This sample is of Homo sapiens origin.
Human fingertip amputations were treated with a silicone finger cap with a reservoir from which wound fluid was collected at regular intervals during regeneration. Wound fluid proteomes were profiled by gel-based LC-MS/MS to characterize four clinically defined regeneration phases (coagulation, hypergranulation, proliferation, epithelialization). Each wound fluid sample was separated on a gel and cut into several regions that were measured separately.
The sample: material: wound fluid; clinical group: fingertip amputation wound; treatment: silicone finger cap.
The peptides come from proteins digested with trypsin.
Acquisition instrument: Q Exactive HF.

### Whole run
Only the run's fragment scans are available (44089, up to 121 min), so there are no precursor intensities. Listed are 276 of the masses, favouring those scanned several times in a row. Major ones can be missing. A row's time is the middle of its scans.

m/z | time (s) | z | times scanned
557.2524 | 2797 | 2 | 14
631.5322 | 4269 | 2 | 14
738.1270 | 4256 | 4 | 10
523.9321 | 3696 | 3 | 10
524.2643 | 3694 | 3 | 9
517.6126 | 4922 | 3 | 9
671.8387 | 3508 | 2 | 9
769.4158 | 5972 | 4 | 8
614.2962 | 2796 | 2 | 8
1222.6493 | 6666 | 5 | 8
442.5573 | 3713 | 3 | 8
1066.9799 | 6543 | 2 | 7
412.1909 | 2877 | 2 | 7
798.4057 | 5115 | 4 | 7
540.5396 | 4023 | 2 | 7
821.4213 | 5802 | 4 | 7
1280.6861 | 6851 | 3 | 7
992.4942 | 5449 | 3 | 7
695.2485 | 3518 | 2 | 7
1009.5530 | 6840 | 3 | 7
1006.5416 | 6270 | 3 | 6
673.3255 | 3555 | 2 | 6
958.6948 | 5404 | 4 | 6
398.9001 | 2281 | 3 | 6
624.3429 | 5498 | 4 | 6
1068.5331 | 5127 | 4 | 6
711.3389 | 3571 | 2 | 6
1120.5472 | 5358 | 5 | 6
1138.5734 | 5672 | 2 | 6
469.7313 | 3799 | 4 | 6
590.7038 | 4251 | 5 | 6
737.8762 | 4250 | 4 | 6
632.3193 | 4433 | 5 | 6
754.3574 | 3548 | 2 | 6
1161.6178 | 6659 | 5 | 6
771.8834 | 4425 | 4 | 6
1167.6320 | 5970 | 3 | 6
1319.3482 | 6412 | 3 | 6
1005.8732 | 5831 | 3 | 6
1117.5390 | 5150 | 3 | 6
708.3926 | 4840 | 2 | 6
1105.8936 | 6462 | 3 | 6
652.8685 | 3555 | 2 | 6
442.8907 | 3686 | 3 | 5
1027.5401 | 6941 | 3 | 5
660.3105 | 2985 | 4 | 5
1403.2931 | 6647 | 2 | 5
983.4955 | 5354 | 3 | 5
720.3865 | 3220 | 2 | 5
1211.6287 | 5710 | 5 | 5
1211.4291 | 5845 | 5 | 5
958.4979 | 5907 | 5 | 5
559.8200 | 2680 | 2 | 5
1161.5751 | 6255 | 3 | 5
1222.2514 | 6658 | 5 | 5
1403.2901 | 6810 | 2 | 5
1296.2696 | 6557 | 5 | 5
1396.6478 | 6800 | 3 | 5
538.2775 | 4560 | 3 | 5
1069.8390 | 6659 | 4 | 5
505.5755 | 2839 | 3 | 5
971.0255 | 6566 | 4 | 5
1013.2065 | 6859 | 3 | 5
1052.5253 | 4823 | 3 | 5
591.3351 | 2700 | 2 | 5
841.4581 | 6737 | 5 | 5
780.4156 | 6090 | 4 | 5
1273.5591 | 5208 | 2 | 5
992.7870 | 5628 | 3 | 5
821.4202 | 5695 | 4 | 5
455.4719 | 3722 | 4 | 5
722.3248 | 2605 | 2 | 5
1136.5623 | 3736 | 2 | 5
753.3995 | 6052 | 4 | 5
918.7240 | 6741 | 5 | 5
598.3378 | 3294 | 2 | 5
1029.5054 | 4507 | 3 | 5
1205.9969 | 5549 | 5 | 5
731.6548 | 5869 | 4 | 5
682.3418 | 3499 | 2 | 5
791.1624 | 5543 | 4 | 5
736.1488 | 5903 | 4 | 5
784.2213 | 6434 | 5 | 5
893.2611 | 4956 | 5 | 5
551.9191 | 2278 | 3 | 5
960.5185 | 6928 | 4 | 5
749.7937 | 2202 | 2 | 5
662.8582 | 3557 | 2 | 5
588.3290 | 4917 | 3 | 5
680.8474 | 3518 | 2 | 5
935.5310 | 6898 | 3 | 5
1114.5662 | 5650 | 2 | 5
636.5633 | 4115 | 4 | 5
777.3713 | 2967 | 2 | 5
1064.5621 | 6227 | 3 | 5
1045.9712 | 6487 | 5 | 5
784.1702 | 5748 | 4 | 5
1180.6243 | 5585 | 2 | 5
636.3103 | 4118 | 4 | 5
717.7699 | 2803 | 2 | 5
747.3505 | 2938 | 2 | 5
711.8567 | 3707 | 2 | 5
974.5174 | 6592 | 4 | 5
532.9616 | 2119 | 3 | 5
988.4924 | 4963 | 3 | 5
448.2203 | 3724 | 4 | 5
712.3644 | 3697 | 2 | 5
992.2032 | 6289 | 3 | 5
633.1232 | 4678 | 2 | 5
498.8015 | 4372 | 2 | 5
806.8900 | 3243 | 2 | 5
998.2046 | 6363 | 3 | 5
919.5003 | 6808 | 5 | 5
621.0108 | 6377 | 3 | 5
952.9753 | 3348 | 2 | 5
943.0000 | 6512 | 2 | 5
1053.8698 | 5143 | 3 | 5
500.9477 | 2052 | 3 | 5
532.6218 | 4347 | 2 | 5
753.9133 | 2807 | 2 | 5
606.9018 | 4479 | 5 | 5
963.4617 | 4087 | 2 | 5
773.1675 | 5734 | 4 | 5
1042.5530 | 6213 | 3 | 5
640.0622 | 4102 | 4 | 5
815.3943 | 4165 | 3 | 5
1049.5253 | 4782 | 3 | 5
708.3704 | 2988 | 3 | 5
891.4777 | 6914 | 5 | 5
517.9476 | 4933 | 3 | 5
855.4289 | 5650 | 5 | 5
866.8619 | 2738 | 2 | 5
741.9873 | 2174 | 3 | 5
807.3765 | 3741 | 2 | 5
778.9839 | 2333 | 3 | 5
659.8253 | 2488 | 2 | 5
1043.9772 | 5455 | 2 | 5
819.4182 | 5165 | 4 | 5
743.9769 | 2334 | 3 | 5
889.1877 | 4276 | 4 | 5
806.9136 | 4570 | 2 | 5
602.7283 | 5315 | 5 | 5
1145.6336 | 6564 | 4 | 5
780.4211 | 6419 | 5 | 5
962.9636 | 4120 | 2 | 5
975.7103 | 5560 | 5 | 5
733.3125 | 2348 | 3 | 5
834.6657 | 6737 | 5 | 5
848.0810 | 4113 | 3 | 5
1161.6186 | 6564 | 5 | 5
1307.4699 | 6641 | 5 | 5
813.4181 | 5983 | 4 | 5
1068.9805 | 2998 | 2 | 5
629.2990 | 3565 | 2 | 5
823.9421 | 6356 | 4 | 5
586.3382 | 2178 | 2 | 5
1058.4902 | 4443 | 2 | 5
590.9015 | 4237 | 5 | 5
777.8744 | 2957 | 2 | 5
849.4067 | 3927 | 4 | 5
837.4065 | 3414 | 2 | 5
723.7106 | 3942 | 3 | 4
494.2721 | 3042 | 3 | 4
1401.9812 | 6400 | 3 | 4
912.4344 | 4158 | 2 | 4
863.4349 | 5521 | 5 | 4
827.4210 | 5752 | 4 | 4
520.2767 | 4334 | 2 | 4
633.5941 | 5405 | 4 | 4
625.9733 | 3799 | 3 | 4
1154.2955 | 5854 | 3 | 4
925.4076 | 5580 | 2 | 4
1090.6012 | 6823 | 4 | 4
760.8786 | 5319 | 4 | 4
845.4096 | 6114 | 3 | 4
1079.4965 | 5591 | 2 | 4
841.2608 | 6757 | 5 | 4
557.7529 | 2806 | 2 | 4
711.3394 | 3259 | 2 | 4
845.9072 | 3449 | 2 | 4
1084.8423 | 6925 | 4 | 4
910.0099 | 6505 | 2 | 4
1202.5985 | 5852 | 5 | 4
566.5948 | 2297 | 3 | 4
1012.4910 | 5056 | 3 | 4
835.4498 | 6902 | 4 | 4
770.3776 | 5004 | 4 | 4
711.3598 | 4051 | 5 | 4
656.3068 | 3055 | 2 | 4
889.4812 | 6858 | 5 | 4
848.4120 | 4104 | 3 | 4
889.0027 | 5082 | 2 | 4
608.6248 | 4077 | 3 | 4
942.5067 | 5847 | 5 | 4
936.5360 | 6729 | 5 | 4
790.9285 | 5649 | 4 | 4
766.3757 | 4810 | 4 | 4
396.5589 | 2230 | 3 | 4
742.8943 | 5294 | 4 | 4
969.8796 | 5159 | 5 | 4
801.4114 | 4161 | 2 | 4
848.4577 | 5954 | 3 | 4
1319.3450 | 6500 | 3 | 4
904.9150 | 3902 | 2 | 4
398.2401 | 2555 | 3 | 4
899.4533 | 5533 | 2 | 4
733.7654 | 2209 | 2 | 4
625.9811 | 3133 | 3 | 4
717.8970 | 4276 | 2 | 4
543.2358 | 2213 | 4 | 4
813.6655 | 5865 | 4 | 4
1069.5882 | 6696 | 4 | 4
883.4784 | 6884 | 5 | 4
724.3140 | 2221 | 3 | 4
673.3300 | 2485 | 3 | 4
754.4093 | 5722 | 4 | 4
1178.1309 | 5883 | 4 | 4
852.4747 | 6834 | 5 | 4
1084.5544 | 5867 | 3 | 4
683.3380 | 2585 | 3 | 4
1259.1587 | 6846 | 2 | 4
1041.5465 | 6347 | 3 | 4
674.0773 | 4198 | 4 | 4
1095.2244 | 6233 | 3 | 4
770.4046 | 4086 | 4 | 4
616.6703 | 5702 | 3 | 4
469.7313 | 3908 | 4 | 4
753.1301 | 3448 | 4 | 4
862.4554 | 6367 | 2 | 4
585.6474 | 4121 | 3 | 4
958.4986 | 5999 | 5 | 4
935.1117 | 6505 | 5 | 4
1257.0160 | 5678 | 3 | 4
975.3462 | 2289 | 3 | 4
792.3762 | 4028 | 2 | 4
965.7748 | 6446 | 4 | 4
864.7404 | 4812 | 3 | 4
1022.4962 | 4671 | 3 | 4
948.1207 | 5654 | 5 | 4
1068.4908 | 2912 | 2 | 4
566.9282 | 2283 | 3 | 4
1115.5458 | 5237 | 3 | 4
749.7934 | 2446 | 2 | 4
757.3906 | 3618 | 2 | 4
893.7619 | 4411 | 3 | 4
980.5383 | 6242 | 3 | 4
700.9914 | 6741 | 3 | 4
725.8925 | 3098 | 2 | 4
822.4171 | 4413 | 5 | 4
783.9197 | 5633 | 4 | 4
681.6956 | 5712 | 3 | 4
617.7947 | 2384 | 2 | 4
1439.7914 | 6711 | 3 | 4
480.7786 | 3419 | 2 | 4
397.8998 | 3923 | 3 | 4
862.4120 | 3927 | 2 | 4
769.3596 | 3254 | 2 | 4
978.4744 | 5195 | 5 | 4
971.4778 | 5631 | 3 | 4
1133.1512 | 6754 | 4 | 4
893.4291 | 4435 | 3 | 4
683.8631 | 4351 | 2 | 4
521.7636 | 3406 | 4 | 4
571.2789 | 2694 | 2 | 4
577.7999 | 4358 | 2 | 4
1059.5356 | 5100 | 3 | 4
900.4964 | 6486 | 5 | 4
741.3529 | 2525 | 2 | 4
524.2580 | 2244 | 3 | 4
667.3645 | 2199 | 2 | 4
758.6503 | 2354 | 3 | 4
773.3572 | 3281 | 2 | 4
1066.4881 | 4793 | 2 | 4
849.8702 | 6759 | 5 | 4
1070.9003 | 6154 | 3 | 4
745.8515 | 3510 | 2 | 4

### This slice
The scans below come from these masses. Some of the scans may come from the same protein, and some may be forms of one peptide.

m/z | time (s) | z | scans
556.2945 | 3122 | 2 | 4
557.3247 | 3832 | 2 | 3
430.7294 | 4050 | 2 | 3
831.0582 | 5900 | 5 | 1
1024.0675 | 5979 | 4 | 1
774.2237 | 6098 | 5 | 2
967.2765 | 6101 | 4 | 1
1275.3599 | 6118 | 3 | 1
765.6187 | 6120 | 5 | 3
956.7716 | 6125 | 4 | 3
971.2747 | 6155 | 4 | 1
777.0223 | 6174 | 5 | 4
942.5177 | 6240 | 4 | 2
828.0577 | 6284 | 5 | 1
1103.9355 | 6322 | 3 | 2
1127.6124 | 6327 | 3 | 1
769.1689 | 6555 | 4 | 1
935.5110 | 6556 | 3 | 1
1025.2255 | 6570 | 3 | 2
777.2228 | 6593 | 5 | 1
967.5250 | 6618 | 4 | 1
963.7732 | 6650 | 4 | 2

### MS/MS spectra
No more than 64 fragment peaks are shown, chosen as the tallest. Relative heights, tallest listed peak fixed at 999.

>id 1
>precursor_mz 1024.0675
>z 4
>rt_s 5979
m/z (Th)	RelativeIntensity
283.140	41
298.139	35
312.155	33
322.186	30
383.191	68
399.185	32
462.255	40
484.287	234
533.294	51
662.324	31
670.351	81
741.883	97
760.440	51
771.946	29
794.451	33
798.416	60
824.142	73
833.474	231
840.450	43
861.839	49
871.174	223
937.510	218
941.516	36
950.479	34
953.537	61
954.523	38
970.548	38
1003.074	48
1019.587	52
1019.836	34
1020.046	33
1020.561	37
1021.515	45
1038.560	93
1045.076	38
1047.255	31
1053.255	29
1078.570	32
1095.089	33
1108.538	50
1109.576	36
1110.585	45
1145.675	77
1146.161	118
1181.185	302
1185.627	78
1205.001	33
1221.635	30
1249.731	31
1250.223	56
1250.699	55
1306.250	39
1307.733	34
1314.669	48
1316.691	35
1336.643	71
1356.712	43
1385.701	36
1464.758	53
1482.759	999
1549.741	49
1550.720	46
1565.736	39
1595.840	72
Rank 1: LRVDPVNFKLLSHC(cam)LLVTLAAHLPAEFTPAVHASLDK (99%)
Marked peaks: [(462.255, "y4"), (533.294, "y5"), (670.351, "y6"), (840.450, "y8"), (937.510, "y9"), (1038.560, "y10"), (1185.627, "y11"), (1314.669, "y12"), (1385.701, "y13"), (1482.759, "y14"), (741.883, "y14 2+"), (1595.840, "y15"), (798.416, "y15 2+"), (484.287, "b4"), (794.451, "b7"), (941.516, "b8"), (760.440, "b13 2+"), (953.537, "b16 2+"), (1003.074, "b17 2+"), (1181.185, "b21 2+"), (833.474, "b22 3+"), (1306.250, "b23 2+"), (871.174, "b23 3+"), (1464.758, "y14-H2O"), (298.139, "internal PAE"), (312.155, "internal VDP"), (322.186, "internal AHL")]

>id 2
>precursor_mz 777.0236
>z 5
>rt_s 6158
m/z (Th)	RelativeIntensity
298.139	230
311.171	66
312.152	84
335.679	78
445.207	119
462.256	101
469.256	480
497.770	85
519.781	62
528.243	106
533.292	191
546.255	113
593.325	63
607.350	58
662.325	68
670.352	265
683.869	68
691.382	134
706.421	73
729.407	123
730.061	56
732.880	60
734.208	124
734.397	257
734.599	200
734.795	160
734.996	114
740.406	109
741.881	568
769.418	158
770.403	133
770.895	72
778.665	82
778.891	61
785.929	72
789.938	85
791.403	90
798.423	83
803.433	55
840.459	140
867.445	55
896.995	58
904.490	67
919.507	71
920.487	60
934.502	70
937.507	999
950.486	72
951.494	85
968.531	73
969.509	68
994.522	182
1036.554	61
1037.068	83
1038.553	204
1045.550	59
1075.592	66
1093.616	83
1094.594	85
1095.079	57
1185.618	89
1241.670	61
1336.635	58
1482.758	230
Rank 1: VDPVNFKLLSH(cam)C(cam)LLVTLAAHLPAEFTPAVHASLDK (15%); VDPVNFK(cam)LLSHC(cam)LLVTLAAHLPAEFTPAVHASLDK (15%); (cam)-VDPVNFKLLSHC(cam)LLVTLAAHLPAEFTPAVHASLDK (5%)
Same sequence; the site is what is uncertain.
Marked peaks (top candidate): [(462.256, "y4"), (533.292, "y5"), (670.352, "y6"), (335.679, "y6 2+"), (769.418, "y7"), (840.459, "y8"), (937.507, "y9"), (469.256, "y9 2+"), (1038.553, "y10"), (519.781, "y10 2+"), (1185.618, "y11"), (1482.758, "y14"), (741.881, "y14 2+"), (798.423, "y15 2+"), (994.522, "y19 2+"), (1094.594, "y21 2+"), (730.061, "y21 3+"), (312.152, "b3"), (896.995, "b15 2+"), (919.507, "y9-H2O"), (920.487, "y9-NH3"), (732.880, "y14-H2O 2+"), (1036.554, "y20-NH3 2+"), (298.139, "internal PAE"), (311.171, "internal PVN"), (445.207, "internal PAEF"), (546.255, "internal PAEFT")]

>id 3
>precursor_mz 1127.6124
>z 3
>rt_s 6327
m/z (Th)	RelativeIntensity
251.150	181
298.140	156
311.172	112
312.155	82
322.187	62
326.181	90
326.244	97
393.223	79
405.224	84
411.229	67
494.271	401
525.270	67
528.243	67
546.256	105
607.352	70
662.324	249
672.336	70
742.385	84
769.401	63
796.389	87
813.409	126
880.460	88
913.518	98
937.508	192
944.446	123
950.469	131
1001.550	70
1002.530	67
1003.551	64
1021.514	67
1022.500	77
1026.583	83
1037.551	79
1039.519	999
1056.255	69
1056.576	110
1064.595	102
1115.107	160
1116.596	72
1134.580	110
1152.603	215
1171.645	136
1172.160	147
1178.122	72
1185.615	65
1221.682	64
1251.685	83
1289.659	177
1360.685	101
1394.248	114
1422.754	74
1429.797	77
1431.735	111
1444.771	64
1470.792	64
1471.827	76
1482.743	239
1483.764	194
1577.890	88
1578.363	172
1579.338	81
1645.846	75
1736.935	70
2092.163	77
Rank 1: VDPVNFKLLSHC(cam)LLVTLAAHLPAEFTPAVHA (99%)
Marked peaks: [(326.181, "y3"), (494.271, "y5"), (742.385, "y7"), (1039.519, "y10"), (1152.603, "y11"), (1289.659, "y12"), (1360.685, "y13"), (1431.735, "y14"), (1645.846, "y16"), (1134.580, "y21 2+"), (1178.122, "y22 2+"), (312.155, "b3"), (411.229, "b4"), (525.270, "b5"), (672.336, "b6"), (913.518, "b8"), (1026.583, "b9"), (2092.163, "b19"), (1115.107, "b20 2+"), (1171.645, "b21 2+"), (1577.890, "b29 2+"), (1021.514, "y10-H2O"), (251.150, "internal HL"), (298.140, "internal PAE"), (311.172, "internal PVN"), (322.187, "internal AHL"), (326.244, "internal LLV"), (393.223, "internal LAAH"), (405.224, "internal PAVH"), (546.256, "internal PAEFT")]

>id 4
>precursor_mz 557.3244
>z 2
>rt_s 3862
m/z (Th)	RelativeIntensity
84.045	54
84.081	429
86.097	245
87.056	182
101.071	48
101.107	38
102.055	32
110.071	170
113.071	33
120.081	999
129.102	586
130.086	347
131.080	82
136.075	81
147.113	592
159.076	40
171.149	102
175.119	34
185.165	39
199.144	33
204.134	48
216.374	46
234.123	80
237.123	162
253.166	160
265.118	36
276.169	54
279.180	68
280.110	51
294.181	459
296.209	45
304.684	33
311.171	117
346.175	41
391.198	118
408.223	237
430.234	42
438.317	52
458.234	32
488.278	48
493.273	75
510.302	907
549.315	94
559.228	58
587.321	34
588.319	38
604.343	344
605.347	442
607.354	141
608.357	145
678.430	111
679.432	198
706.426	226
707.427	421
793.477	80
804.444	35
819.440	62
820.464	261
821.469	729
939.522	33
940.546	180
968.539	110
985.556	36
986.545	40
Rank 1: (+26)-LRVDPVNFK (90%)
Marked peaks: [(147.113, "y1"), (294.181, "y2"), (408.223, "y3"), (604.343, "y5"), (296.209, "b2"), (510.302, "b4"), (607.354, "b5"), (706.426, "b6"), (820.464, "b7"), (129.102, "y1-H2O"), (130.086, "y1-NH3"), (276.169, "y2-H2O"), (391.198, "y3-NH3"), (587.321, "y5-NH3"), (279.180, "b2-NH3"), (493.273, "b4-NH3"), (678.430, "a6"), (311.171, "internal PVN"), (84.081, "imm(K-NH3)"), (86.097, "imm(L/I)"), (87.056, "imm(N)"), (101.107, "imm(K)"), (120.081, "imm(F)")]

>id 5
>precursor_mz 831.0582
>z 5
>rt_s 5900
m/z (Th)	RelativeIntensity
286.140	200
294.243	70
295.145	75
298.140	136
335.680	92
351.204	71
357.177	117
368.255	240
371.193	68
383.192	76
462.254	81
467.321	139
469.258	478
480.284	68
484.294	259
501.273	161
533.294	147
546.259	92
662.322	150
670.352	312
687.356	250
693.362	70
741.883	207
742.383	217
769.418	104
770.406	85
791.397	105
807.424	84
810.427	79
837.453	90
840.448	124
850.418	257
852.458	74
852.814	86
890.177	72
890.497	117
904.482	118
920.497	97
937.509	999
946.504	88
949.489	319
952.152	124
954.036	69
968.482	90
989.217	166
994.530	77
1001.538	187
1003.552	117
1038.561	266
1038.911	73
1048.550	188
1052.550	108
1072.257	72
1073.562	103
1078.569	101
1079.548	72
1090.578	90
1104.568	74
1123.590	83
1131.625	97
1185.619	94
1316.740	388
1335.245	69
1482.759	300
Rank 1: unknown

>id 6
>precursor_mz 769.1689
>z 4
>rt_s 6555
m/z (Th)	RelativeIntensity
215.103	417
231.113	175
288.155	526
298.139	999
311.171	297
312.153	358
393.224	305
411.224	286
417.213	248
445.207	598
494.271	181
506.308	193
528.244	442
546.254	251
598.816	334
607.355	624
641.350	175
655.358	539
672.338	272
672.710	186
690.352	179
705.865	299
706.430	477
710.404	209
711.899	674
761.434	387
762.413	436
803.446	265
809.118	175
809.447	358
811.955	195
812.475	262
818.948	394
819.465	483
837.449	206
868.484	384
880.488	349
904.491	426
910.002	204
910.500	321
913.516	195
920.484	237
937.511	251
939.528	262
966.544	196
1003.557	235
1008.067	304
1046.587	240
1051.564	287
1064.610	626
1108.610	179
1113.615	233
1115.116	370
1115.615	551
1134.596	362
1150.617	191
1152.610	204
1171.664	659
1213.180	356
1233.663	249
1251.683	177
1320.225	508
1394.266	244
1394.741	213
Against scan 3, the neutral mass is about 307.17 Da lighter. Recurring here: that scan's b3, b4, b6, b8, b20 2+ and b21 2+.
Rank 1: VDPVNFKLLSHC(cam)LLVTLAAHLPAEFTPA (99%)
Marked peaks: [(288.155, "y3"), (215.103, "b2"), (312.153, "b3"), (411.224, "b4"), (672.338, "b6"), (913.516, "b8"), (705.865, "b12 2+"), (762.413, "b13 2+"), (818.948, "b14 2+"), (868.484, "b15 2+"), (1046.587, "b19 2+"), (1115.116, "b20 2+"), (1171.664, "b21 2+"), (1320.225, "b24 2+"), (880.488, "b24 3+"), (417.213, "y4-H2O"), (546.254, "y5-H2O"), (1233.663, "b11-NH3"), (910.002, "b16-H2O 2+"), (910.500, "b16-NH3 2+"), (966.544, "b17-H2O 2+"), (298.139, "internal PAE"), (311.171, "internal PVN"), (393.224, "internal LAAH"), (445.207, "internal PAEF"), (1115.615, "b20 2+ M+1")]

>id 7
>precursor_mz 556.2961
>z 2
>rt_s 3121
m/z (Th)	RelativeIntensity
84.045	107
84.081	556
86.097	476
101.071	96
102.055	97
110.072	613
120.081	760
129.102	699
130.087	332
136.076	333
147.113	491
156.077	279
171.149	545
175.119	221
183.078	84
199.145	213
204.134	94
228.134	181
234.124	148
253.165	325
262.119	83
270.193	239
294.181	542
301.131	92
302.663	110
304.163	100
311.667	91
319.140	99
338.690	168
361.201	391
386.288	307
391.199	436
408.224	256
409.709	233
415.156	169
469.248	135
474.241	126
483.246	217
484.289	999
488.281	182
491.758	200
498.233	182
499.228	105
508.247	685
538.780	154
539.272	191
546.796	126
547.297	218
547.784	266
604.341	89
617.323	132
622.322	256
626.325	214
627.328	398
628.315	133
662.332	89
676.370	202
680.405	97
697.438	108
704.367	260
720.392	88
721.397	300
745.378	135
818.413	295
Relative to scan 4, this peptide measures about 2.06 Da lighter. Shared peaks include scan 4's y1, y2, y3 and y5. Shifted by that mass: scan 4's b4 to 508.247, b6 to 704.367, b7 to 818.413.
Rank 1: LRVDPVNFK + an aluminium ion in place of three protons (+23.958 Da) (site open) (90%)
Marked peaks: [(147.113, "y1"), (294.181, "y2"), (408.224, "y3"), (604.341, "y5"), (270.193, "b2"), (508.247, "b4"), (704.367, "b6"), (818.413, "b7"), (409.709, "b7 2+"), (483.246, "b8 2+"), (129.102, "y1-H2O"), (130.087, "y1-NH3"), (391.199, "y3-NH3"), (253.165, "b2-NH3"), (474.241, "b8-H2O 2+"), (676.370, "a6"), (547.297, "parent-H2O 2+"), (547.784, "parent-NH3 2+"), (84.081, "imm(K-NH3)"), (86.097, "imm(L/I)"), (120.081, "imm(F)")]

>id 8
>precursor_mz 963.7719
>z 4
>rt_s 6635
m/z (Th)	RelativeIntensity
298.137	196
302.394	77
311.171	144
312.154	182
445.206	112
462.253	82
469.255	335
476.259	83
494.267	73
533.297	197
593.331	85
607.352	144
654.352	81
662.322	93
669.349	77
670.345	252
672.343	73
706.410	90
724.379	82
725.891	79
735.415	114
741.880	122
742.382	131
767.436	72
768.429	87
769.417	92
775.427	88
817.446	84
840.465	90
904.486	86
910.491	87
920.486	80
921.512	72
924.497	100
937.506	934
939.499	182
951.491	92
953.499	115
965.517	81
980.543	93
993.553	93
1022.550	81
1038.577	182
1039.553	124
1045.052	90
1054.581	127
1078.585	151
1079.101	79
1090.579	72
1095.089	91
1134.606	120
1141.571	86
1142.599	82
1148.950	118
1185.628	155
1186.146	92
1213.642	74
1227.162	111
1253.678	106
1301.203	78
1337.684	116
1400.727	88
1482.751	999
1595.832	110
Rank 1: VDPVNFK(fo)LLSHC(cam)LLVTLAAHLPAEFTPAVHASLDK (20%); VDPVNFKLLS(fo)HC(cam)LLVTLAAHLPAEFTPAVHASLDK (10%)
Same sequence; the site is what is uncertain.
Marked peaks (top candidate): [(462.253, "y4"), (533.297, "y5"), (670.345, "y6"), (769.417, "y7"), (840.465, "y8"), (937.506, "y9"), (469.255, "y9 2+"), (1038.577, "y10"), (1185.628, "y11"), (1482.751, "y14"), (741.880, "y14 2+"), (1595.832, "y15"), (1045.052, "y20 2+"), (904.486, "y25 3+"), (312.154, "b3"), (672.343, "b6"), (1054.581, "b9"), (920.486, "y9-NH3"), (1142.599, "y22-NH3 2+"), (924.497, "b8-NH3"), (980.543, "b17-H2O 2+"), (298.137, "internal PAE"), (311.171, "internal PVN"), (445.206, "internal PAEF"), (476.259, "internal PAVHA"), (742.382, "y14 2+ M+1")]

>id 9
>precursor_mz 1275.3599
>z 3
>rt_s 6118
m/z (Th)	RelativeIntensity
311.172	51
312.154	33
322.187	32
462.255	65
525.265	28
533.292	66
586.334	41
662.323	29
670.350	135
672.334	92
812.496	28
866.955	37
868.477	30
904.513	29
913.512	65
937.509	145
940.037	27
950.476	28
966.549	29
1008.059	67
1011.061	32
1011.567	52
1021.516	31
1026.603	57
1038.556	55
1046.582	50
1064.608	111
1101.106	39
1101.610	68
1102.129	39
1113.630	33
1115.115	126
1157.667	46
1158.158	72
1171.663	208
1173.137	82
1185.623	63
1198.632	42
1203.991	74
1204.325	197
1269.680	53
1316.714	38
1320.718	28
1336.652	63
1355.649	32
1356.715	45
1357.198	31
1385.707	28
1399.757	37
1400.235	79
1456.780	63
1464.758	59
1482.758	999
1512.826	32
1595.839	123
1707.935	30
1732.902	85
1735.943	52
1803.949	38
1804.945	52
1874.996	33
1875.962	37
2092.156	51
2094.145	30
Relative to scan 1, this peptide measures about 269.18 Da lighter. Recurring here: that scan's y5, y6, y9, y10, y11, y13, y14 and y15. Shifted by that mass, divided by the ion's charge: that scan's b7 to 525.265 (b5 here), b8 to 672.334 (b6 here), b17 2+ to 868.477 (b15 2+ here), b21 2+ to 1046.582 (b19 2+ here), b23 2+ to 1171.663 (b21 2+ here).
Rank 1: VDPVNFKLLSHC(cam)LLVTLAAHLPAEFTPAVHASLDK (99%)
Marked peaks: [(462.255, "y4"), (533.292, "y5"), (670.350, "y6"), (937.509, "y9"), (1038.556, "y10"), (1185.623, "y11"), (1385.707, "y13"), (1482.758, "y14"), (1595.839, "y15"), (1732.902, "y16"), (866.955, "y16 2+"), (1803.949, "y17"), (1512.826, "y28 2+"), (1203.991, "y33 3+"), (312.154, "b3"), (525.265, "b5"), (672.334, "b6"), (913.512, "b8"), (1026.603, "b9"), (1113.630, "b10"), (1735.943, "b15"), (868.477, "b15 2+"), (1011.061, "b18 2+"), (2092.156, "b19"), (1046.582, "b19 2+"), (1115.115, "b20 2+"), (1171.663, "b21 2+"), (1464.758, "y14-H2O"), (966.549, "b17-H2O 2+"), (1269.680, "parent-NH3 3+"), (311.172, "internal PVN"), (322.187, "internal AHL"), (586.334, "internal PVNFK"), (1011.567, "b18 2+ M+1"), (1204.325, "y33 3+ M+1"), (1804.945, "y17 M+1")]

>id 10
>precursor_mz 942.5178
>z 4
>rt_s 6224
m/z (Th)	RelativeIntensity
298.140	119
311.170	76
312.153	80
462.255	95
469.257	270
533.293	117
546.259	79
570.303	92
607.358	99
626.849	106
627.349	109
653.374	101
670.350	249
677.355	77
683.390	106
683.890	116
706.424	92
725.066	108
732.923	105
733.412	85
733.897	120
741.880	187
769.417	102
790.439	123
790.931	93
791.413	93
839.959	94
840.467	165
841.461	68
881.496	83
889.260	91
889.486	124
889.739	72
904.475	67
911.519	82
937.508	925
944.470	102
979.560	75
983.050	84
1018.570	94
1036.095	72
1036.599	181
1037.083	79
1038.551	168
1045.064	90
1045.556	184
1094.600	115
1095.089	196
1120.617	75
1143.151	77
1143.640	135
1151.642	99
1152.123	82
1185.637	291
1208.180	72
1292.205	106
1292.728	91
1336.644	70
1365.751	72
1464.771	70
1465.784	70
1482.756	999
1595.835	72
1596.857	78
Relative to scan 9, this peptide measures about 57.02 Da lighter. Shared peaks include that scan's y4, y5, y6, y9, y10, y11, y14 and y15. Shifted by that mass, divided by the ion's charge: scan 9's b15 2+ to 839.959, b21 2+ to 1143.151.
Rank 1: VDPVNFKLLSHCLLVTLAAHLPAEFTPAVHASLDK (90%)
Marked peaks: [(462.255, "y4"), (533.293, "y5"), (670.350, "y6"), (769.417, "y7"), (840.467, "y8"), (937.508, "y9"), (469.257, "y9 2+"), (1038.551, "y10"), (1185.637, "y11"), (1482.756, "y14"), (741.880, "y14 2+"), (1595.835, "y15"), (1045.064, "y20 2+"), (1094.600, "y21 2+"), (312.153, "b3"), (677.355, "b12 2+"), (733.897, "b13 2+"), (790.439, "b14 2+"), (839.959, "b15 2+"), (1143.151, "b21 2+"), (1464.771, "y14-H2O"), (881.496, "b16-H2O 2+"), (298.140, "internal PAE"), (311.170, "internal PVN"), (546.259, "internal PAEFT"), (1465.784, "y14-H2O M+1")]

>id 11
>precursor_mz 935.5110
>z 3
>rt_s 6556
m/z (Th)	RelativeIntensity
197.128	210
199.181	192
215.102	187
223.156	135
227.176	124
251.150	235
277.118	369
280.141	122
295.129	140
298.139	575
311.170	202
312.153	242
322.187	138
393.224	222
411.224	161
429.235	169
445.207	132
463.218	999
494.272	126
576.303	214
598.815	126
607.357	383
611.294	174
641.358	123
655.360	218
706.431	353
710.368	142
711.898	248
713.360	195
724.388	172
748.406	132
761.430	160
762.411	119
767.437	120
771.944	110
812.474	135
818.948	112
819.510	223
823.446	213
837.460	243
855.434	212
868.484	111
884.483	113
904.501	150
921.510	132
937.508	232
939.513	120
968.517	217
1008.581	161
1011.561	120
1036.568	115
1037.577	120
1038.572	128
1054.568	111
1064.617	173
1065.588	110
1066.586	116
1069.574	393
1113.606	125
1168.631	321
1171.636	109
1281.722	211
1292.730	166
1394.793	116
Relative to scan 6, this peptide measures about 269.14 Da lighter. The peaks in common include scan 6's b2, b3, b4, b13 2+, b14 2+ and b15 2+.
Rank 1: VDPVNFKLLSHC(cam)LLVTLAAHLPAEF (99%)
Marked peaks: [(295.129, "y2"), (463.218, "y4"), (576.303, "y5"), (713.360, "y6"), (855.434, "y8"), (968.517, "y9"), (1069.574, "y10"), (1168.631, "y11"), (1281.722, "y12"), (641.358, "y12 2+"), (1394.793, "y13"), (215.102, "b2"), (312.153, "b3"), (411.224, "b4"), (762.411, "b13 2+"), (818.948, "b14 2+"), (868.484, "b15 2+"), (1171.636, "b21 2+"), (277.118, "y2-H2O"), (445.207, "y4-H2O"), (837.460, "y15-H2O 2+"), (937.508, "y17-H2O 2+"), (1008.581, "b9-H2O"), (1037.577, "b19-H2O 2+"), (197.128, "internal PV"), (199.181, "internal LL-CO"), (223.156, "internal HL-CO"), (227.176, "internal LL"), (251.150, "internal HL"), (280.141, "internal AAH"), (298.139, "internal PAE"), (311.170, "internal PVN"), (322.187, "internal AHL"), (393.224, "internal LAAH")]

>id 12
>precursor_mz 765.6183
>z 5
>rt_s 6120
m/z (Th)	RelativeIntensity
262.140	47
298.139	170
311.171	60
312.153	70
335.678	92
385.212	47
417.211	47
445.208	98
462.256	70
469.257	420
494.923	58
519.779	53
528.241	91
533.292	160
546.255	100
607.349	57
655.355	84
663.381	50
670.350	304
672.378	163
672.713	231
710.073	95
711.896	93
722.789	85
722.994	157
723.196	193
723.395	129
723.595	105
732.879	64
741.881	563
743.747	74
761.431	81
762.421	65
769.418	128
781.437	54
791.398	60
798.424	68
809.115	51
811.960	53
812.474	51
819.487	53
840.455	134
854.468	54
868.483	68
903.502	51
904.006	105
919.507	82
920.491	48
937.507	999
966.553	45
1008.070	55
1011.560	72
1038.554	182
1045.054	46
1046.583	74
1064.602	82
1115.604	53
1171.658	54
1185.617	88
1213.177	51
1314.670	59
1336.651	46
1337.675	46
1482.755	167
Same neutral mass as scan 9, in a different charge state and at about the same time. The peaks in common include that scan's b21 2+, y4, y5, y6, y9, y10, y11 and y14.
Rank 1: VDPVNFKLLSHC(cam)LLVTLAAHLPAEFTPAVHASLDK (90%)
Marked peaks: [(262.140, "y2"), (462.256, "y4"), (533.292, "y5"), (670.350, "y6"), (335.678, "y6 2+"), (769.418, "y7"), (385.212, "y7 2+"), (840.455, "y8"), (937.507, "y9"), (469.257, "y9 2+"), (1038.554, "y10"), (519.779, "y10 2+"), (1185.617, "y11"), (1314.670, "y12"), (1482.755, "y14"), (741.881, "y14 2+"), (494.923, "y14 3+"), (798.424, "y15 2+"), (1045.054, "y20 2+"), (312.153, "b3"), (868.483, "b15 2+"), (1046.583, "b19 2+"), (743.747, "b20 3+"), (1171.658, "b21 2+"), (781.437, "b21 3+"), (732.879, "y14-H2O 2+"), (298.139, "internal PAE"), (311.171, "internal PVN"), (417.211, "internal FTPA"), (445.208, "internal PAEF"), (546.255, "internal PAEFT")]

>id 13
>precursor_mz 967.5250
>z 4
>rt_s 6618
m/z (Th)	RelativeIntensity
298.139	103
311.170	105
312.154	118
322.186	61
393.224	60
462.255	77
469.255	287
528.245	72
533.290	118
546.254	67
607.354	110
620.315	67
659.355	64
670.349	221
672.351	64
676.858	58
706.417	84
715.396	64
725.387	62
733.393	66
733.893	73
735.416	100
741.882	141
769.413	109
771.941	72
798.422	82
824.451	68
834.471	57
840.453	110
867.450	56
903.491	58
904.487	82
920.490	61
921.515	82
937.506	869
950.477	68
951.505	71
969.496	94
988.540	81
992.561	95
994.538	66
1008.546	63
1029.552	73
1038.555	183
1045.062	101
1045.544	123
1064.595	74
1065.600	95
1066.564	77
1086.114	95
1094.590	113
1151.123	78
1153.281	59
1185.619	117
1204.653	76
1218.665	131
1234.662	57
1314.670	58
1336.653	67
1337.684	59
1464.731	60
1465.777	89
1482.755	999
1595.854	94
Against scan 9, the neutral mass is about 43.01 Da heavier. Shared peaks include that scan's y4, y5, y6, y9, y10, y11, y14 and y15.
Rank 1: VDPVNFK(carb)LLSHC(cam)LLVTLAAHLPAEFTPAVHASLDK (70%); (carb)-VDPVNFKLLSHC(cam)LLVTLAAHLPAEFTPAVHASLDK (15%)
Same sequence; the site is what is uncertain.
Marked peaks (top candidate): [(462.255, "y4"), (533.290, "y5"), (670.349, "y6"), (769.413, "y7"), (840.453, "y8"), (937.506, "y9"), (469.255, "y9 2+"), (1038.555, "y10"), (1185.619, "y11"), (1314.670, "y12"), (1482.755, "y14"), (741.882, "y14 2+"), (1595.854, "y15"), (798.422, "y15 2+"), (994.538, "y19 2+"), (1045.062, "y20 2+"), (1094.590, "y21 2+"), (1151.123, "y22 2+"), (904.487, "y25 3+"), (312.154, "b3"), (1465.777, "b26 2+"), (1066.564, "b29 3+"), (920.490, "y9-NH3"), (1464.731, "y14-H2O"), (988.540, "b17-NH3 2+"), (298.139, "internal PAE"), (311.170, "internal PVN"), (322.186, "internal AHL"), (393.224, "internal LAAH"), (546.254, "internal PAEFT")]

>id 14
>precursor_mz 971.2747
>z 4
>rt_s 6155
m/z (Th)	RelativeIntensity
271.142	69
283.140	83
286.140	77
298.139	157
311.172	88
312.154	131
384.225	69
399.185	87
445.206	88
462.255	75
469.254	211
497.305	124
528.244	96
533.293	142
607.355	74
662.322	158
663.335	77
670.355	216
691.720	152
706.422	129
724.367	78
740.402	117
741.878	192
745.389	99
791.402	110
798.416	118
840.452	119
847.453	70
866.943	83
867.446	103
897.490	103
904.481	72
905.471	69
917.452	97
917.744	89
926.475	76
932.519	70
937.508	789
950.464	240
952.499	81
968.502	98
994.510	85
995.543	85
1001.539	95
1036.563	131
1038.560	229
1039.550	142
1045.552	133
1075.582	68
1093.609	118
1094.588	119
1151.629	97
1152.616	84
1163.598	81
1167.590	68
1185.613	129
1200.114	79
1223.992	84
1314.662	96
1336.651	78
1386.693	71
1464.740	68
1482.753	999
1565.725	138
Rank 1: VDPVNFK(cm)LLSHC(cam)LLVTLAAHLPAEFTPAVHASLDK (35%)
Marked peaks: [(462.255, "y4"), (533.293, "y5"), (670.355, "y6"), (840.452, "y8"), (937.508, "y9"), (469.254, "y9 2+"), (1038.560, "y10"), (1185.613, "y11"), (1314.662, "y12"), (1482.753, "y14"), (741.878, "y14 2+"), (798.416, "y15 2+"), (866.943, "y16 2+"), (994.510, "y19 2+"), (1094.588, "y21 2+"), (904.481, "y25 3+"), (917.744, "y33 4+"), (312.154, "b3"), (791.402, "b13 2+"), (897.490, "b15 2+"), (1075.582, "b19 2+"), (1167.590, "y11-H2O"), (1464.740, "y14-H2O"), (995.543, "b17-H2O 2+"), (298.139, "internal PAE"), (311.172, "internal PVN"), (445.206, "internal PAEF"), (867.446, "y16 2+ M+1")]

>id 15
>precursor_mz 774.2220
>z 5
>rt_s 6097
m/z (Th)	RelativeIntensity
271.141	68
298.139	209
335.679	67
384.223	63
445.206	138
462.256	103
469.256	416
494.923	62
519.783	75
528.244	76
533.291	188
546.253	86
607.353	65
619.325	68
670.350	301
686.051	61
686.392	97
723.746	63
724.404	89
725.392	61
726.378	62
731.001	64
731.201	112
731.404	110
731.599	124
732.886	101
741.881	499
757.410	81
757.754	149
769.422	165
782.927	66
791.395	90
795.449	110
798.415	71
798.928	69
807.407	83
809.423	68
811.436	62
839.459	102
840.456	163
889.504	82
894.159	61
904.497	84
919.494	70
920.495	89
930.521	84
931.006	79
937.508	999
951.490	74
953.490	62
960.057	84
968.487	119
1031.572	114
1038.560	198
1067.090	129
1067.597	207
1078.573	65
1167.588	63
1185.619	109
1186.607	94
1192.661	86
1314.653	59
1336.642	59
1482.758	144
Rank 1: (carb)-VDPVNFKLLSHC(cam)LLVTLAAHLPAEFTPAVHASLDK (25%); VDPVNFK(carb)LLSHC(cam)LLVTLAAHLPAEFTPAVHASLDK (10%)
Same sequence; the site is what is uncertain.
Marked peaks (top candidate): [(462.256, "y4"), (533.291, "y5"), (670.350, "y6"), (335.679, "y6 2+"), (769.422, "y7"), (840.456, "y8"), (937.508, "y9"), (469.256, "y9 2+"), (1038.560, "y10"), (519.783, "y10 2+"), (1185.619, "y11"), (1314.653, "y12"), (1482.758, "y14"), (741.881, "y14 2+"), (494.923, "y14 3+"), (798.415, "y15 2+"), (919.494, "y9-H2O"), (920.495, "y9-NH3"), (732.886, "y14-H2O 2+"), (298.139, "internal PAE"), (445.206, "internal PAEF"), (546.253, "internal PAEFT")]

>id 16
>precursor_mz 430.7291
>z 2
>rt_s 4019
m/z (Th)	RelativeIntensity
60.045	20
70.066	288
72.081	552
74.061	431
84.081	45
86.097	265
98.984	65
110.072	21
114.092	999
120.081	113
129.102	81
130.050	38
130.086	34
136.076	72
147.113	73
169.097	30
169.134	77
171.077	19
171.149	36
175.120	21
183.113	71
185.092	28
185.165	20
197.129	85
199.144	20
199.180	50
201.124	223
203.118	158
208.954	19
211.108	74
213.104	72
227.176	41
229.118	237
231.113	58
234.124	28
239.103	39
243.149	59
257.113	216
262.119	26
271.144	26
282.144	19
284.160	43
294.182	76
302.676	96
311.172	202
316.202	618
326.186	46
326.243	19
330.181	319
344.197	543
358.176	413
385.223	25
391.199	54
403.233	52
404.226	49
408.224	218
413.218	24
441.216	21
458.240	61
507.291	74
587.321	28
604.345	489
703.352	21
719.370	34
Relative to scan 7, this peptide measures about 251.13 Da lighter. Shared peaks include scan 7's y1, y2, y3 and y5. Moved by the same mass: that scan's b4 to 257.113 (b2 here).
Rank 1: (ac)-VDPVNFK (85%)
Marked peaks: [(147.113, "y1"), (294.182, "y2"), (408.224, "y3"), (507.291, "y4"), (604.345, "y5"), (302.676, "y5 2+"), (719.370, "y6"), (257.113, "b2"), (129.102, "y1-H2O"), (130.086, "y1-NH3"), (391.199, "y3-NH3"), (587.321, "y5-NH3"), (239.103, "b2-H2O"), (114.092, "a1"), (229.118, "a2"), (169.134, "internal PV-CO"), (197.129, "internal PV"), (234.124, "internal NF-CO"), (262.119, "internal NF"), (311.172, "internal PVN"), (458.240, "internal PVNF"), (70.066, "imm(P)"), (72.081, "imm(V)"), (84.081, "imm(K-NH3)"), (120.081, "imm(F)")]

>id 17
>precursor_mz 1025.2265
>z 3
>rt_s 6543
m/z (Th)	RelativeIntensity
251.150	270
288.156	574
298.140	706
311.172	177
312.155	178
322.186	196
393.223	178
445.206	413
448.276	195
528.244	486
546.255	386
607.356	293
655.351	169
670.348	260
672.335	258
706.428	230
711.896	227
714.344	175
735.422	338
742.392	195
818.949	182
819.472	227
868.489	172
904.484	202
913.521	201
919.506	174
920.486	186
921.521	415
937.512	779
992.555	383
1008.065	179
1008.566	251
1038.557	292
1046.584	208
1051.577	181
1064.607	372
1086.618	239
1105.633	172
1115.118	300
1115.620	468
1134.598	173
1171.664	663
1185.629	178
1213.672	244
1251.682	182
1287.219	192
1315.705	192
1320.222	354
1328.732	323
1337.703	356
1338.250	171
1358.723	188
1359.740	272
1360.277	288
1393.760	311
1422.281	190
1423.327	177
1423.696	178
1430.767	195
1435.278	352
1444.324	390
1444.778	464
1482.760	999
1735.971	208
Same neutral mass as scan 6, in a different charge state and at about the same time. The peaks in common include scan 6's b8, b14 2+, b15 2+, b19 2+, b20 2+, b21 2+, b24 2+ and y3.
Rank 1: VDPVNFKLLSHC(cam)LLVTLAAHLPAEFTPA (90%)
Marked peaks: [(288.156, "y3"), (312.155, "b3"), (672.335, "b6"), (913.521, "b8"), (818.949, "b14 2+"), (1735.971, "b15"), (868.489, "b15 2+"), (1046.584, "b19 2+"), (1115.118, "b20 2+"), (1171.664, "b21 2+"), (1320.222, "b24 2+"), (1393.760, "b25 2+"), (546.255, "y5-H2O"), (714.344, "y7-H2O"), (1435.278, "b26-H2O 2+"), (298.140, "internal PAE"), (311.172, "internal PVN"), (322.186, "internal AHL"), (393.223, "internal LAAH"), (445.206, "internal PAEF"), (1115.620, "b20 2+ M+1")]

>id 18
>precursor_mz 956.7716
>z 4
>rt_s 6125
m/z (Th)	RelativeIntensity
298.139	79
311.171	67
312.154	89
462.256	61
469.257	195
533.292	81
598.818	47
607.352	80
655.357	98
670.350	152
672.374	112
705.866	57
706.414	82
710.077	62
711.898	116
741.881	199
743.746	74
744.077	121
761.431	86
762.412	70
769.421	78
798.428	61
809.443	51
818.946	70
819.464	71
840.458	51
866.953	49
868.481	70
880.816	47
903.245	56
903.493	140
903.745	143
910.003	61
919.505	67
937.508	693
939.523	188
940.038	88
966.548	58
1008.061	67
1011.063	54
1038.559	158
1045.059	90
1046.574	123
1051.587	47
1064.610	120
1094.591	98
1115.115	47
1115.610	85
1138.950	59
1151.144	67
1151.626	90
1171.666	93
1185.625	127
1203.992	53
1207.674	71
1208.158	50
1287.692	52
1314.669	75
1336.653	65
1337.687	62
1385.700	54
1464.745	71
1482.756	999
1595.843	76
Same neutral mass as scan 9, at another charge and at about the same time. Recurring here: scan 9's y9, y10, y11, y13, y14, y15, y16 2+ and y33 3+.
Rank 1: VDPVNFKLLSHC(cam)LLVTLAAHLPAEFTPAVHASLDK (99%)
Marked peaks: [(462.256, "y4"), (533.292, "y5"), (670.350, "y6"), (769.421, "y7"), (840.458, "y8"), (937.508, "y9"), (469.257, "y9 2+"), (1038.559, "y10"), (1185.625, "y11"), (1314.669, "y12"), (1385.700, "y13"), (1482.756, "y14"), (741.881, "y14 2+"), (1595.843, "y15"), (798.428, "y15 2+"), (866.953, "y16 2+"), (1045.059, "y20 2+"), (1094.591, "y21 2+"), (1151.144, "y22 2+"), (1207.674, "y23 2+"), (1287.692, "y24 2+"), (1051.587, "y29 3+"), (1203.992, "y33 3+"), (903.245, "y33 4+"), (312.154, "b3"), (705.866, "b12 2+"), (762.412, "b13 2+"), (818.946, "b14 2+"), (868.481, "b15 2+"), (1011.063, "b18 2+"), (1046.574, "b19 2+"), (1115.115, "b20 2+"), (743.746, "b20 3+"), (1171.666, "b21 2+"), (919.505, "y9-H2O"), (1464.745, "y14-H2O"), (910.003, "b16-H2O 2+"), (966.548, "b17-H2O 2+"), (298.139, "internal PAE"), (311.171, "internal PVN"), (744.077, "b20 3+ M+1"), (903.493, "y33 4+ M+1"), (903.745, "y33 4+ M+2"), (1115.610, "b20 2+ M+1")]

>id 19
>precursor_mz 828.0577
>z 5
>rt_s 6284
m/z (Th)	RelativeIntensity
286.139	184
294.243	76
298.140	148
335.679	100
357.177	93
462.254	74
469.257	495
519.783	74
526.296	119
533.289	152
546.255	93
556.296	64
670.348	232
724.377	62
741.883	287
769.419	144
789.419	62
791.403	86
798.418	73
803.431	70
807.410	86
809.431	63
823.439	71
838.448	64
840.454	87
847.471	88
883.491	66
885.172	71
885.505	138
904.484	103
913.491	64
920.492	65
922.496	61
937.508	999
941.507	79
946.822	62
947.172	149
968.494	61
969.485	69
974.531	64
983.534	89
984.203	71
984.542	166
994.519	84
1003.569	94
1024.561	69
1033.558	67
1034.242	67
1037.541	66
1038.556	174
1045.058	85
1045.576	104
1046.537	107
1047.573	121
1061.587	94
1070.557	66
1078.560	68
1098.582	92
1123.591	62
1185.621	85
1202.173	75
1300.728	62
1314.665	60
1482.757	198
Rank 1: LRVDPVNFK(carb)LLSHC(cam)LLVTLAAHLPAEFTPAVHASLDK (20%); (carb)-LRVDPVNFKLLSHC(cam)LLVTLAAHLPAEFTPAVHASLDK (10%)
Same sequence; the site is what is uncertain.
Marked peaks (top candidate): [(462.254, "y4"), (533.289, "y5"), (670.348, "y6"), (335.679, "y6 2+"), (769.419, "y7"), (840.454, "y8"), (937.508, "y9"), (469.257, "y9 2+"), (1038.556, "y10"), (519.783, "y10 2+"), (1185.621, "y11"), (1314.665, "y12"), (1482.757, "y14"), (741.883, "y14 2+"), (798.418, "y15 2+"), (994.519, "y19 2+"), (1045.058, "y20 2+"), (904.484, "y25 3+"), (941.507, "b8"), (1024.561, "b17 2+"), (885.505, "b23 3+"), (984.542, "b26 3+"), (1033.558, "b27 3+"), (823.439, "y8-NH3"), (920.492, "y9-NH3"), (789.419, "y15-H2O 2+"), (298.140, "internal PAE"), (546.255, "internal PAEFT")]

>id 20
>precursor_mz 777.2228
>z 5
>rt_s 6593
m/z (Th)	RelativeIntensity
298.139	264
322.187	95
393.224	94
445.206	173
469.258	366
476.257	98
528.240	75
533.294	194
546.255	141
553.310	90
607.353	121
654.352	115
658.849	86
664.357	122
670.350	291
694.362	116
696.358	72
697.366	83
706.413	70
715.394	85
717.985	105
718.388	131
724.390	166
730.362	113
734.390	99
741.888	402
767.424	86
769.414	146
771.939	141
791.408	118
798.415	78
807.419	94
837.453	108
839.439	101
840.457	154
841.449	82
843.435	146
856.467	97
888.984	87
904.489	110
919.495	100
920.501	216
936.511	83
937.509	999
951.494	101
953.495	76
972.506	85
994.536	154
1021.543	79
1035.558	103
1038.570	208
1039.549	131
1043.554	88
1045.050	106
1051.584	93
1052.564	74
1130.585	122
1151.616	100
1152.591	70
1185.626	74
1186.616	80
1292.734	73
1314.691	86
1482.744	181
Rank 1: VDPVNFK(cm)LLSHC(cam)LLVTLAAHLPAEFTPAVHASLDK (35%)
Marked peaks: [(533.294, "y5"), (670.350, "y6"), (769.414, "y7"), (840.457, "y8"), (937.509, "y9"), (469.258, "y9 2+"), (1038.570, "y10"), (1185.626, "y11"), (1314.691, "y12"), (1482.744, "y14"), (741.888, "y14 2+"), (798.415, "y15 2+"), (994.536, "y19 2+"), (1045.050, "y20 2+"), (904.489, "y25 3+"), (791.408, "b13 2+"), (919.495, "y9-H2O"), (920.501, "y9-NH3"), (1021.543, "y10-NH3"), (953.495, "b8-H2O"), (839.439, "b14-NH3 2+"), (888.984, "b15-NH3 2+"), (298.139, "internal PAE"), (322.187, "internal AHL"), (393.224, "internal LAAH"), (445.206, "internal PAEF"), (546.255, "internal PAEFT")]

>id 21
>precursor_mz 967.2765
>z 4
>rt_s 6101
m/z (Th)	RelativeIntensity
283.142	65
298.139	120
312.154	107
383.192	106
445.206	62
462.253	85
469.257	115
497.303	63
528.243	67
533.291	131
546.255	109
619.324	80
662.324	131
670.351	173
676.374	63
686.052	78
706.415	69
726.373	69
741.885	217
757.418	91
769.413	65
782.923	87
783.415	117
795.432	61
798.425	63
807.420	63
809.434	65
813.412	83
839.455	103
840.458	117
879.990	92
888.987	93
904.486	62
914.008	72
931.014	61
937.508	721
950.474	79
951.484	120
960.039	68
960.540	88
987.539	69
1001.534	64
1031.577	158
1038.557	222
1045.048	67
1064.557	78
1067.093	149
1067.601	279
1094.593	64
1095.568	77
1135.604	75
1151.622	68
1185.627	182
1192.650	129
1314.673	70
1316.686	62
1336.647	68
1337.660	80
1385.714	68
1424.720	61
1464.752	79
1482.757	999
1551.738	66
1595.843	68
Rank 1: VDPVNFK(ac)LLSHC(cam)LLVTLAAHLPAEFTPAVHASLDK (50%); (ac)-VDPVNFKLLSHC(cam)LLVTLAAHLPAEFTPAVHASLDK (30%)
Same sequence; the site is what is uncertain.
Marked peaks (top candidate): [(462.253, "y4"), (533.291, "y5"), (670.351, "y6"), (769.413, "y7"), (840.458, "y8"), (937.508, "y9"), (469.257, "y9 2+"), (1038.557, "y10"), (1185.627, "y11"), (1314.673, "y12"), (1385.714, "y13"), (1482.757, "y14"), (741.885, "y14 2+"), (1595.843, "y15"), (798.425, "y15 2+"), (1045.048, "y20 2+"), (1094.593, "y21 2+"), (904.486, "y25 3+"), (312.154, "b3"), (783.415, "b13 2+"), (1067.601, "b19 2+"), (1192.650, "b21 2+"), (795.432, "b21 3+"), (1135.604, "b31 3+"), (1464.752, "y14-H2O"), (931.014, "b16-H2O 2+"), (987.539, "b17-H2O 2+"), (298.139, "internal PAE"), (445.206, "internal PAEF"), (546.255, "internal PAEFT")]

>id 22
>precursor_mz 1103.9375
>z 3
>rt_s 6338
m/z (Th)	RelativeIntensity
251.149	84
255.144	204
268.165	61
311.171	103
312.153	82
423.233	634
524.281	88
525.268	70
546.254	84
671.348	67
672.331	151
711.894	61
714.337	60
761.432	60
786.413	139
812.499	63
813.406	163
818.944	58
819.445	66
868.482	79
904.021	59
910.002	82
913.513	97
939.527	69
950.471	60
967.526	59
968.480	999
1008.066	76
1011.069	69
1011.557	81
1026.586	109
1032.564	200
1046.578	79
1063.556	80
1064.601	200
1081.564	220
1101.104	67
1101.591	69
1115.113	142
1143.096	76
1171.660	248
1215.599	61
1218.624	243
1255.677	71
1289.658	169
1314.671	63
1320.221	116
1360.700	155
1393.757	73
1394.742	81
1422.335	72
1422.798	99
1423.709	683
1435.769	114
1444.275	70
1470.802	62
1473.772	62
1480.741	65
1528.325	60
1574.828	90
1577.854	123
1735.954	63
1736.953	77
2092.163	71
Compared with scan 3, this peptide measures about 71.02 Da lighter. Recurring here: that scan's b3, b5, b6, b8, b9, b19, b20 2+ and b21 2+. Shifted by that mass: that scan's y7 to 671.348 (y6 here), y10 to 968.480 (y9 here), y11 to 1081.564 (y10 here), y12 to 1218.624 (y11 here), y13 to 1289.658 (y12 here).
Rank 1: VDPVNFKLLSHC(cam)LLVTLAAHLPAEFTPAVH (99%)
Marked peaks: [(255.144, "y2"), (423.233, "y4"), (524.281, "y5"), (671.348, "y6"), (968.480, "y9"), (1081.564, "y10"), (1218.624, "y11"), (1289.658, "y12"), (1360.700, "y13"), (1473.772, "y14"), (1574.828, "y15"), (1032.564, "y28 3+"), (312.153, "b3"), (525.268, "b5"), (672.331, "b6"), (913.513, "b8"), (1026.586, "b9"), (818.944, "b14 2+"), (1735.954, "b15"), (868.482, "b15 2+"), (1011.069, "b18 2+"), (2092.163, "b19"), (1046.578, "b19 2+"), (1115.113, "b20 2+"), (1171.660, "b21 2+"), (1320.221, "b24 2+"), (1393.757, "b25 2+"), (1444.275, "b26 2+"), (1528.325, "b28 2+"), (1577.854, "b29 2+"), (950.471, "y9-H2O"), (1063.556, "y10-H2O"), (910.002, "b16-H2O 2+"), (1435.769, "b26-NH3 2+"), (251.149, "internal HL"), (268.165, "internal PAV"), (311.171, "internal PVN"), (546.254, "internal PAEFT"), (819.445, "b14 2+ M+1"), (1736.953, "b15 M+1")]

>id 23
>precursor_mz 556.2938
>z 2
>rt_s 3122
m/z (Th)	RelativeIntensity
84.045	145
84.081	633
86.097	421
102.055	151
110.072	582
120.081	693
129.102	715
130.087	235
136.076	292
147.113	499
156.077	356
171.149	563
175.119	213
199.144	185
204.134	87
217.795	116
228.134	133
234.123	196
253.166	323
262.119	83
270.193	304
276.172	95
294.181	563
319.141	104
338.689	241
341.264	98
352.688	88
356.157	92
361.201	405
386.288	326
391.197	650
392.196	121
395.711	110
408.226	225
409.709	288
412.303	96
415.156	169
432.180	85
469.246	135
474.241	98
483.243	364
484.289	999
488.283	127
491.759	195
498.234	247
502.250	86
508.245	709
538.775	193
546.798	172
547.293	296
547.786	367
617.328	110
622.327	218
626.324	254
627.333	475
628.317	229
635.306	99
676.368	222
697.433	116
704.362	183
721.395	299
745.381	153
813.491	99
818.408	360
The same precursor as scan 7 and at about the same time. Shared peaks include that scan's b4, b6, b7, b7 2+, b8 2+, y1, y2 and y3.
Rank 1: LRVDPVNFK with an aluminium ion in place of three protons (+23.958 Da) (unlocalised) (90%)
Marked peaks: [(147.113, "y1"), (294.181, "y2"), (408.226, "y3"), (270.193, "b2"), (508.245, "b4"), (704.362, "b6"), (352.688, "b6 2+"), (818.408, "b7"), (409.709, "b7 2+"), (483.243, "b8 2+"), (129.102, "y1-H2O"), (130.087, "y1-NH3"), (276.172, "y2-H2O"), (391.197, "y3-NH3"), (253.166, "b2-NH3"), (474.241, "b8-H2O 2+"), (341.264, "a3"), (676.368, "a6"), (547.293, "parent-H2O 2+"), (547.786, "parent-NH3 2+"), (84.081, "imm(K-NH3)"), (86.097, "imm(L/I)"), (120.081, "imm(F)")]

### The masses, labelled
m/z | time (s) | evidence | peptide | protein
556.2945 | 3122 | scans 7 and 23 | LRVDPVNFK with an aluminium ion in place of three protons (+23.958 Da); the site is not settled | HBA1 (or a close relative)
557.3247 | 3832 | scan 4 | (+26)-LRVDPVNFK | HBA1 (or a close relative)
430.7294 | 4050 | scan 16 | (ac)-VDPVNFK | HBA1 (or a close relative)
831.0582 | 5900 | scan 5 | unlabelled | -
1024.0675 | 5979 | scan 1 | LRVDPVNFKLLSHC(cam)LLVTLAAHLPAEFTPAVHASLDK | HBA1 (or a close relative)
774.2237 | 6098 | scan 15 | (carb)-VDPVNFKLLSHC(cam)LLVTLAAHLPAEFTPAVHASLDK (only a guess) | HBA1 (or a close relative), if the peptide is right
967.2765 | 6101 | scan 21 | VDPVNFK(ac)LLSHC(cam)LLVTLAAHLPAEFTPAVHASLDK (only a guess) | HBA1 (or a close relative), if the peptide is right
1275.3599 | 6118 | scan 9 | VDPVNFKLLSHC(cam)LLVTLAAHLPAEFTPAVHASLDK | HBA1 (or a close relative)
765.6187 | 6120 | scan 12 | VDPVNFKLLSHC(cam)LLVTLAAHLPAEFTPAVHASLDK | HBA1 (or a close relative)
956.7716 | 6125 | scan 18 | VDPVNFKLLSHC(cam)LLVTLAAHLPAEFTPAVHASLDK | HBA1 (or a close relative)
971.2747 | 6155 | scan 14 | VDPVNFK(cm)LLSHC(cam)LLVTLAAHLPAEFTPAVHASLDK (only a guess) | HBA1 (or a close relative), if the peptide is right
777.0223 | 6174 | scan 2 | VDPVNFKLLSH(cam)C(cam)LLVTLAAHLPAEFTPAVHASLDK (only a guess) | HBA1 (or a close relative), if the peptide is right
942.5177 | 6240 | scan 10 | VDPVNFKLLSHCLLVTLAAHLPAEFTPAVHASLDK | HBA1 (or a close relative)
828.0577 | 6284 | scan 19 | LRVDPVNFK(carb)LLSHC(cam)LLVTLAAHLPAEFTPAVHASLDK (only a guess) | HBA1 (or a close relative), if the peptide is right
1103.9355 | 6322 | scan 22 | VDPVNFKLLSHC(cam)LLVTLAAHLPAEFTPAVH | HBA1 (or a close relative)
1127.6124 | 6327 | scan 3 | VDPVNFKLLSHC(cam)LLVTLAAHLPAEFTPAVHA | HBA1 (or a close relative)
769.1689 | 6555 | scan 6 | VDPVNFKLLSHC(cam)LLVTLAAHLPAEFTPA | HBA1 (or a close relative)
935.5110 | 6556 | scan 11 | VDPVNFKLLSHC(cam)LLVTLAAHLPAEF | HBA1 (or a close relative)
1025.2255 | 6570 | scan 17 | VDPVNFKLLSHC(cam)LLVTLAAHLPAEFTPA | HBA1 (or a close relative)
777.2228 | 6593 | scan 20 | VDPVNFK(cm)LLSHC(cam)LLVTLAAHLPAEFTPAVHASLDK (only a guess) | HBA1 (or a close relative), if the peptide is right
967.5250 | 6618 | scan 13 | VDPVNFK(carb)LLSHC(cam)LLVTLAAHLPAEFTPAVHASLDK (site uncertain) | HBA1 (or a close relative)
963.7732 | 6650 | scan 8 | VDPVNFK(fo)LLSHC(cam)LLVTLAAHLPAEFTPAVHASLDK (only a guess) | HBA1 (or a close relative), if the peptide is right

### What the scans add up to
- Scans 1, 3, 4, 6, 7, 9, 10, 11, 12, 13, 16, 17, 18, 22 and 23: 8 peptides of Hemoglobin subunit alpha (HBA1, P69905). These scans cover residues 92-128 of its 142 residues. 2 of the peptides could also come from a close relative. Scans 2, 8, 14, 15, 19, 20 and 21 may belong here too.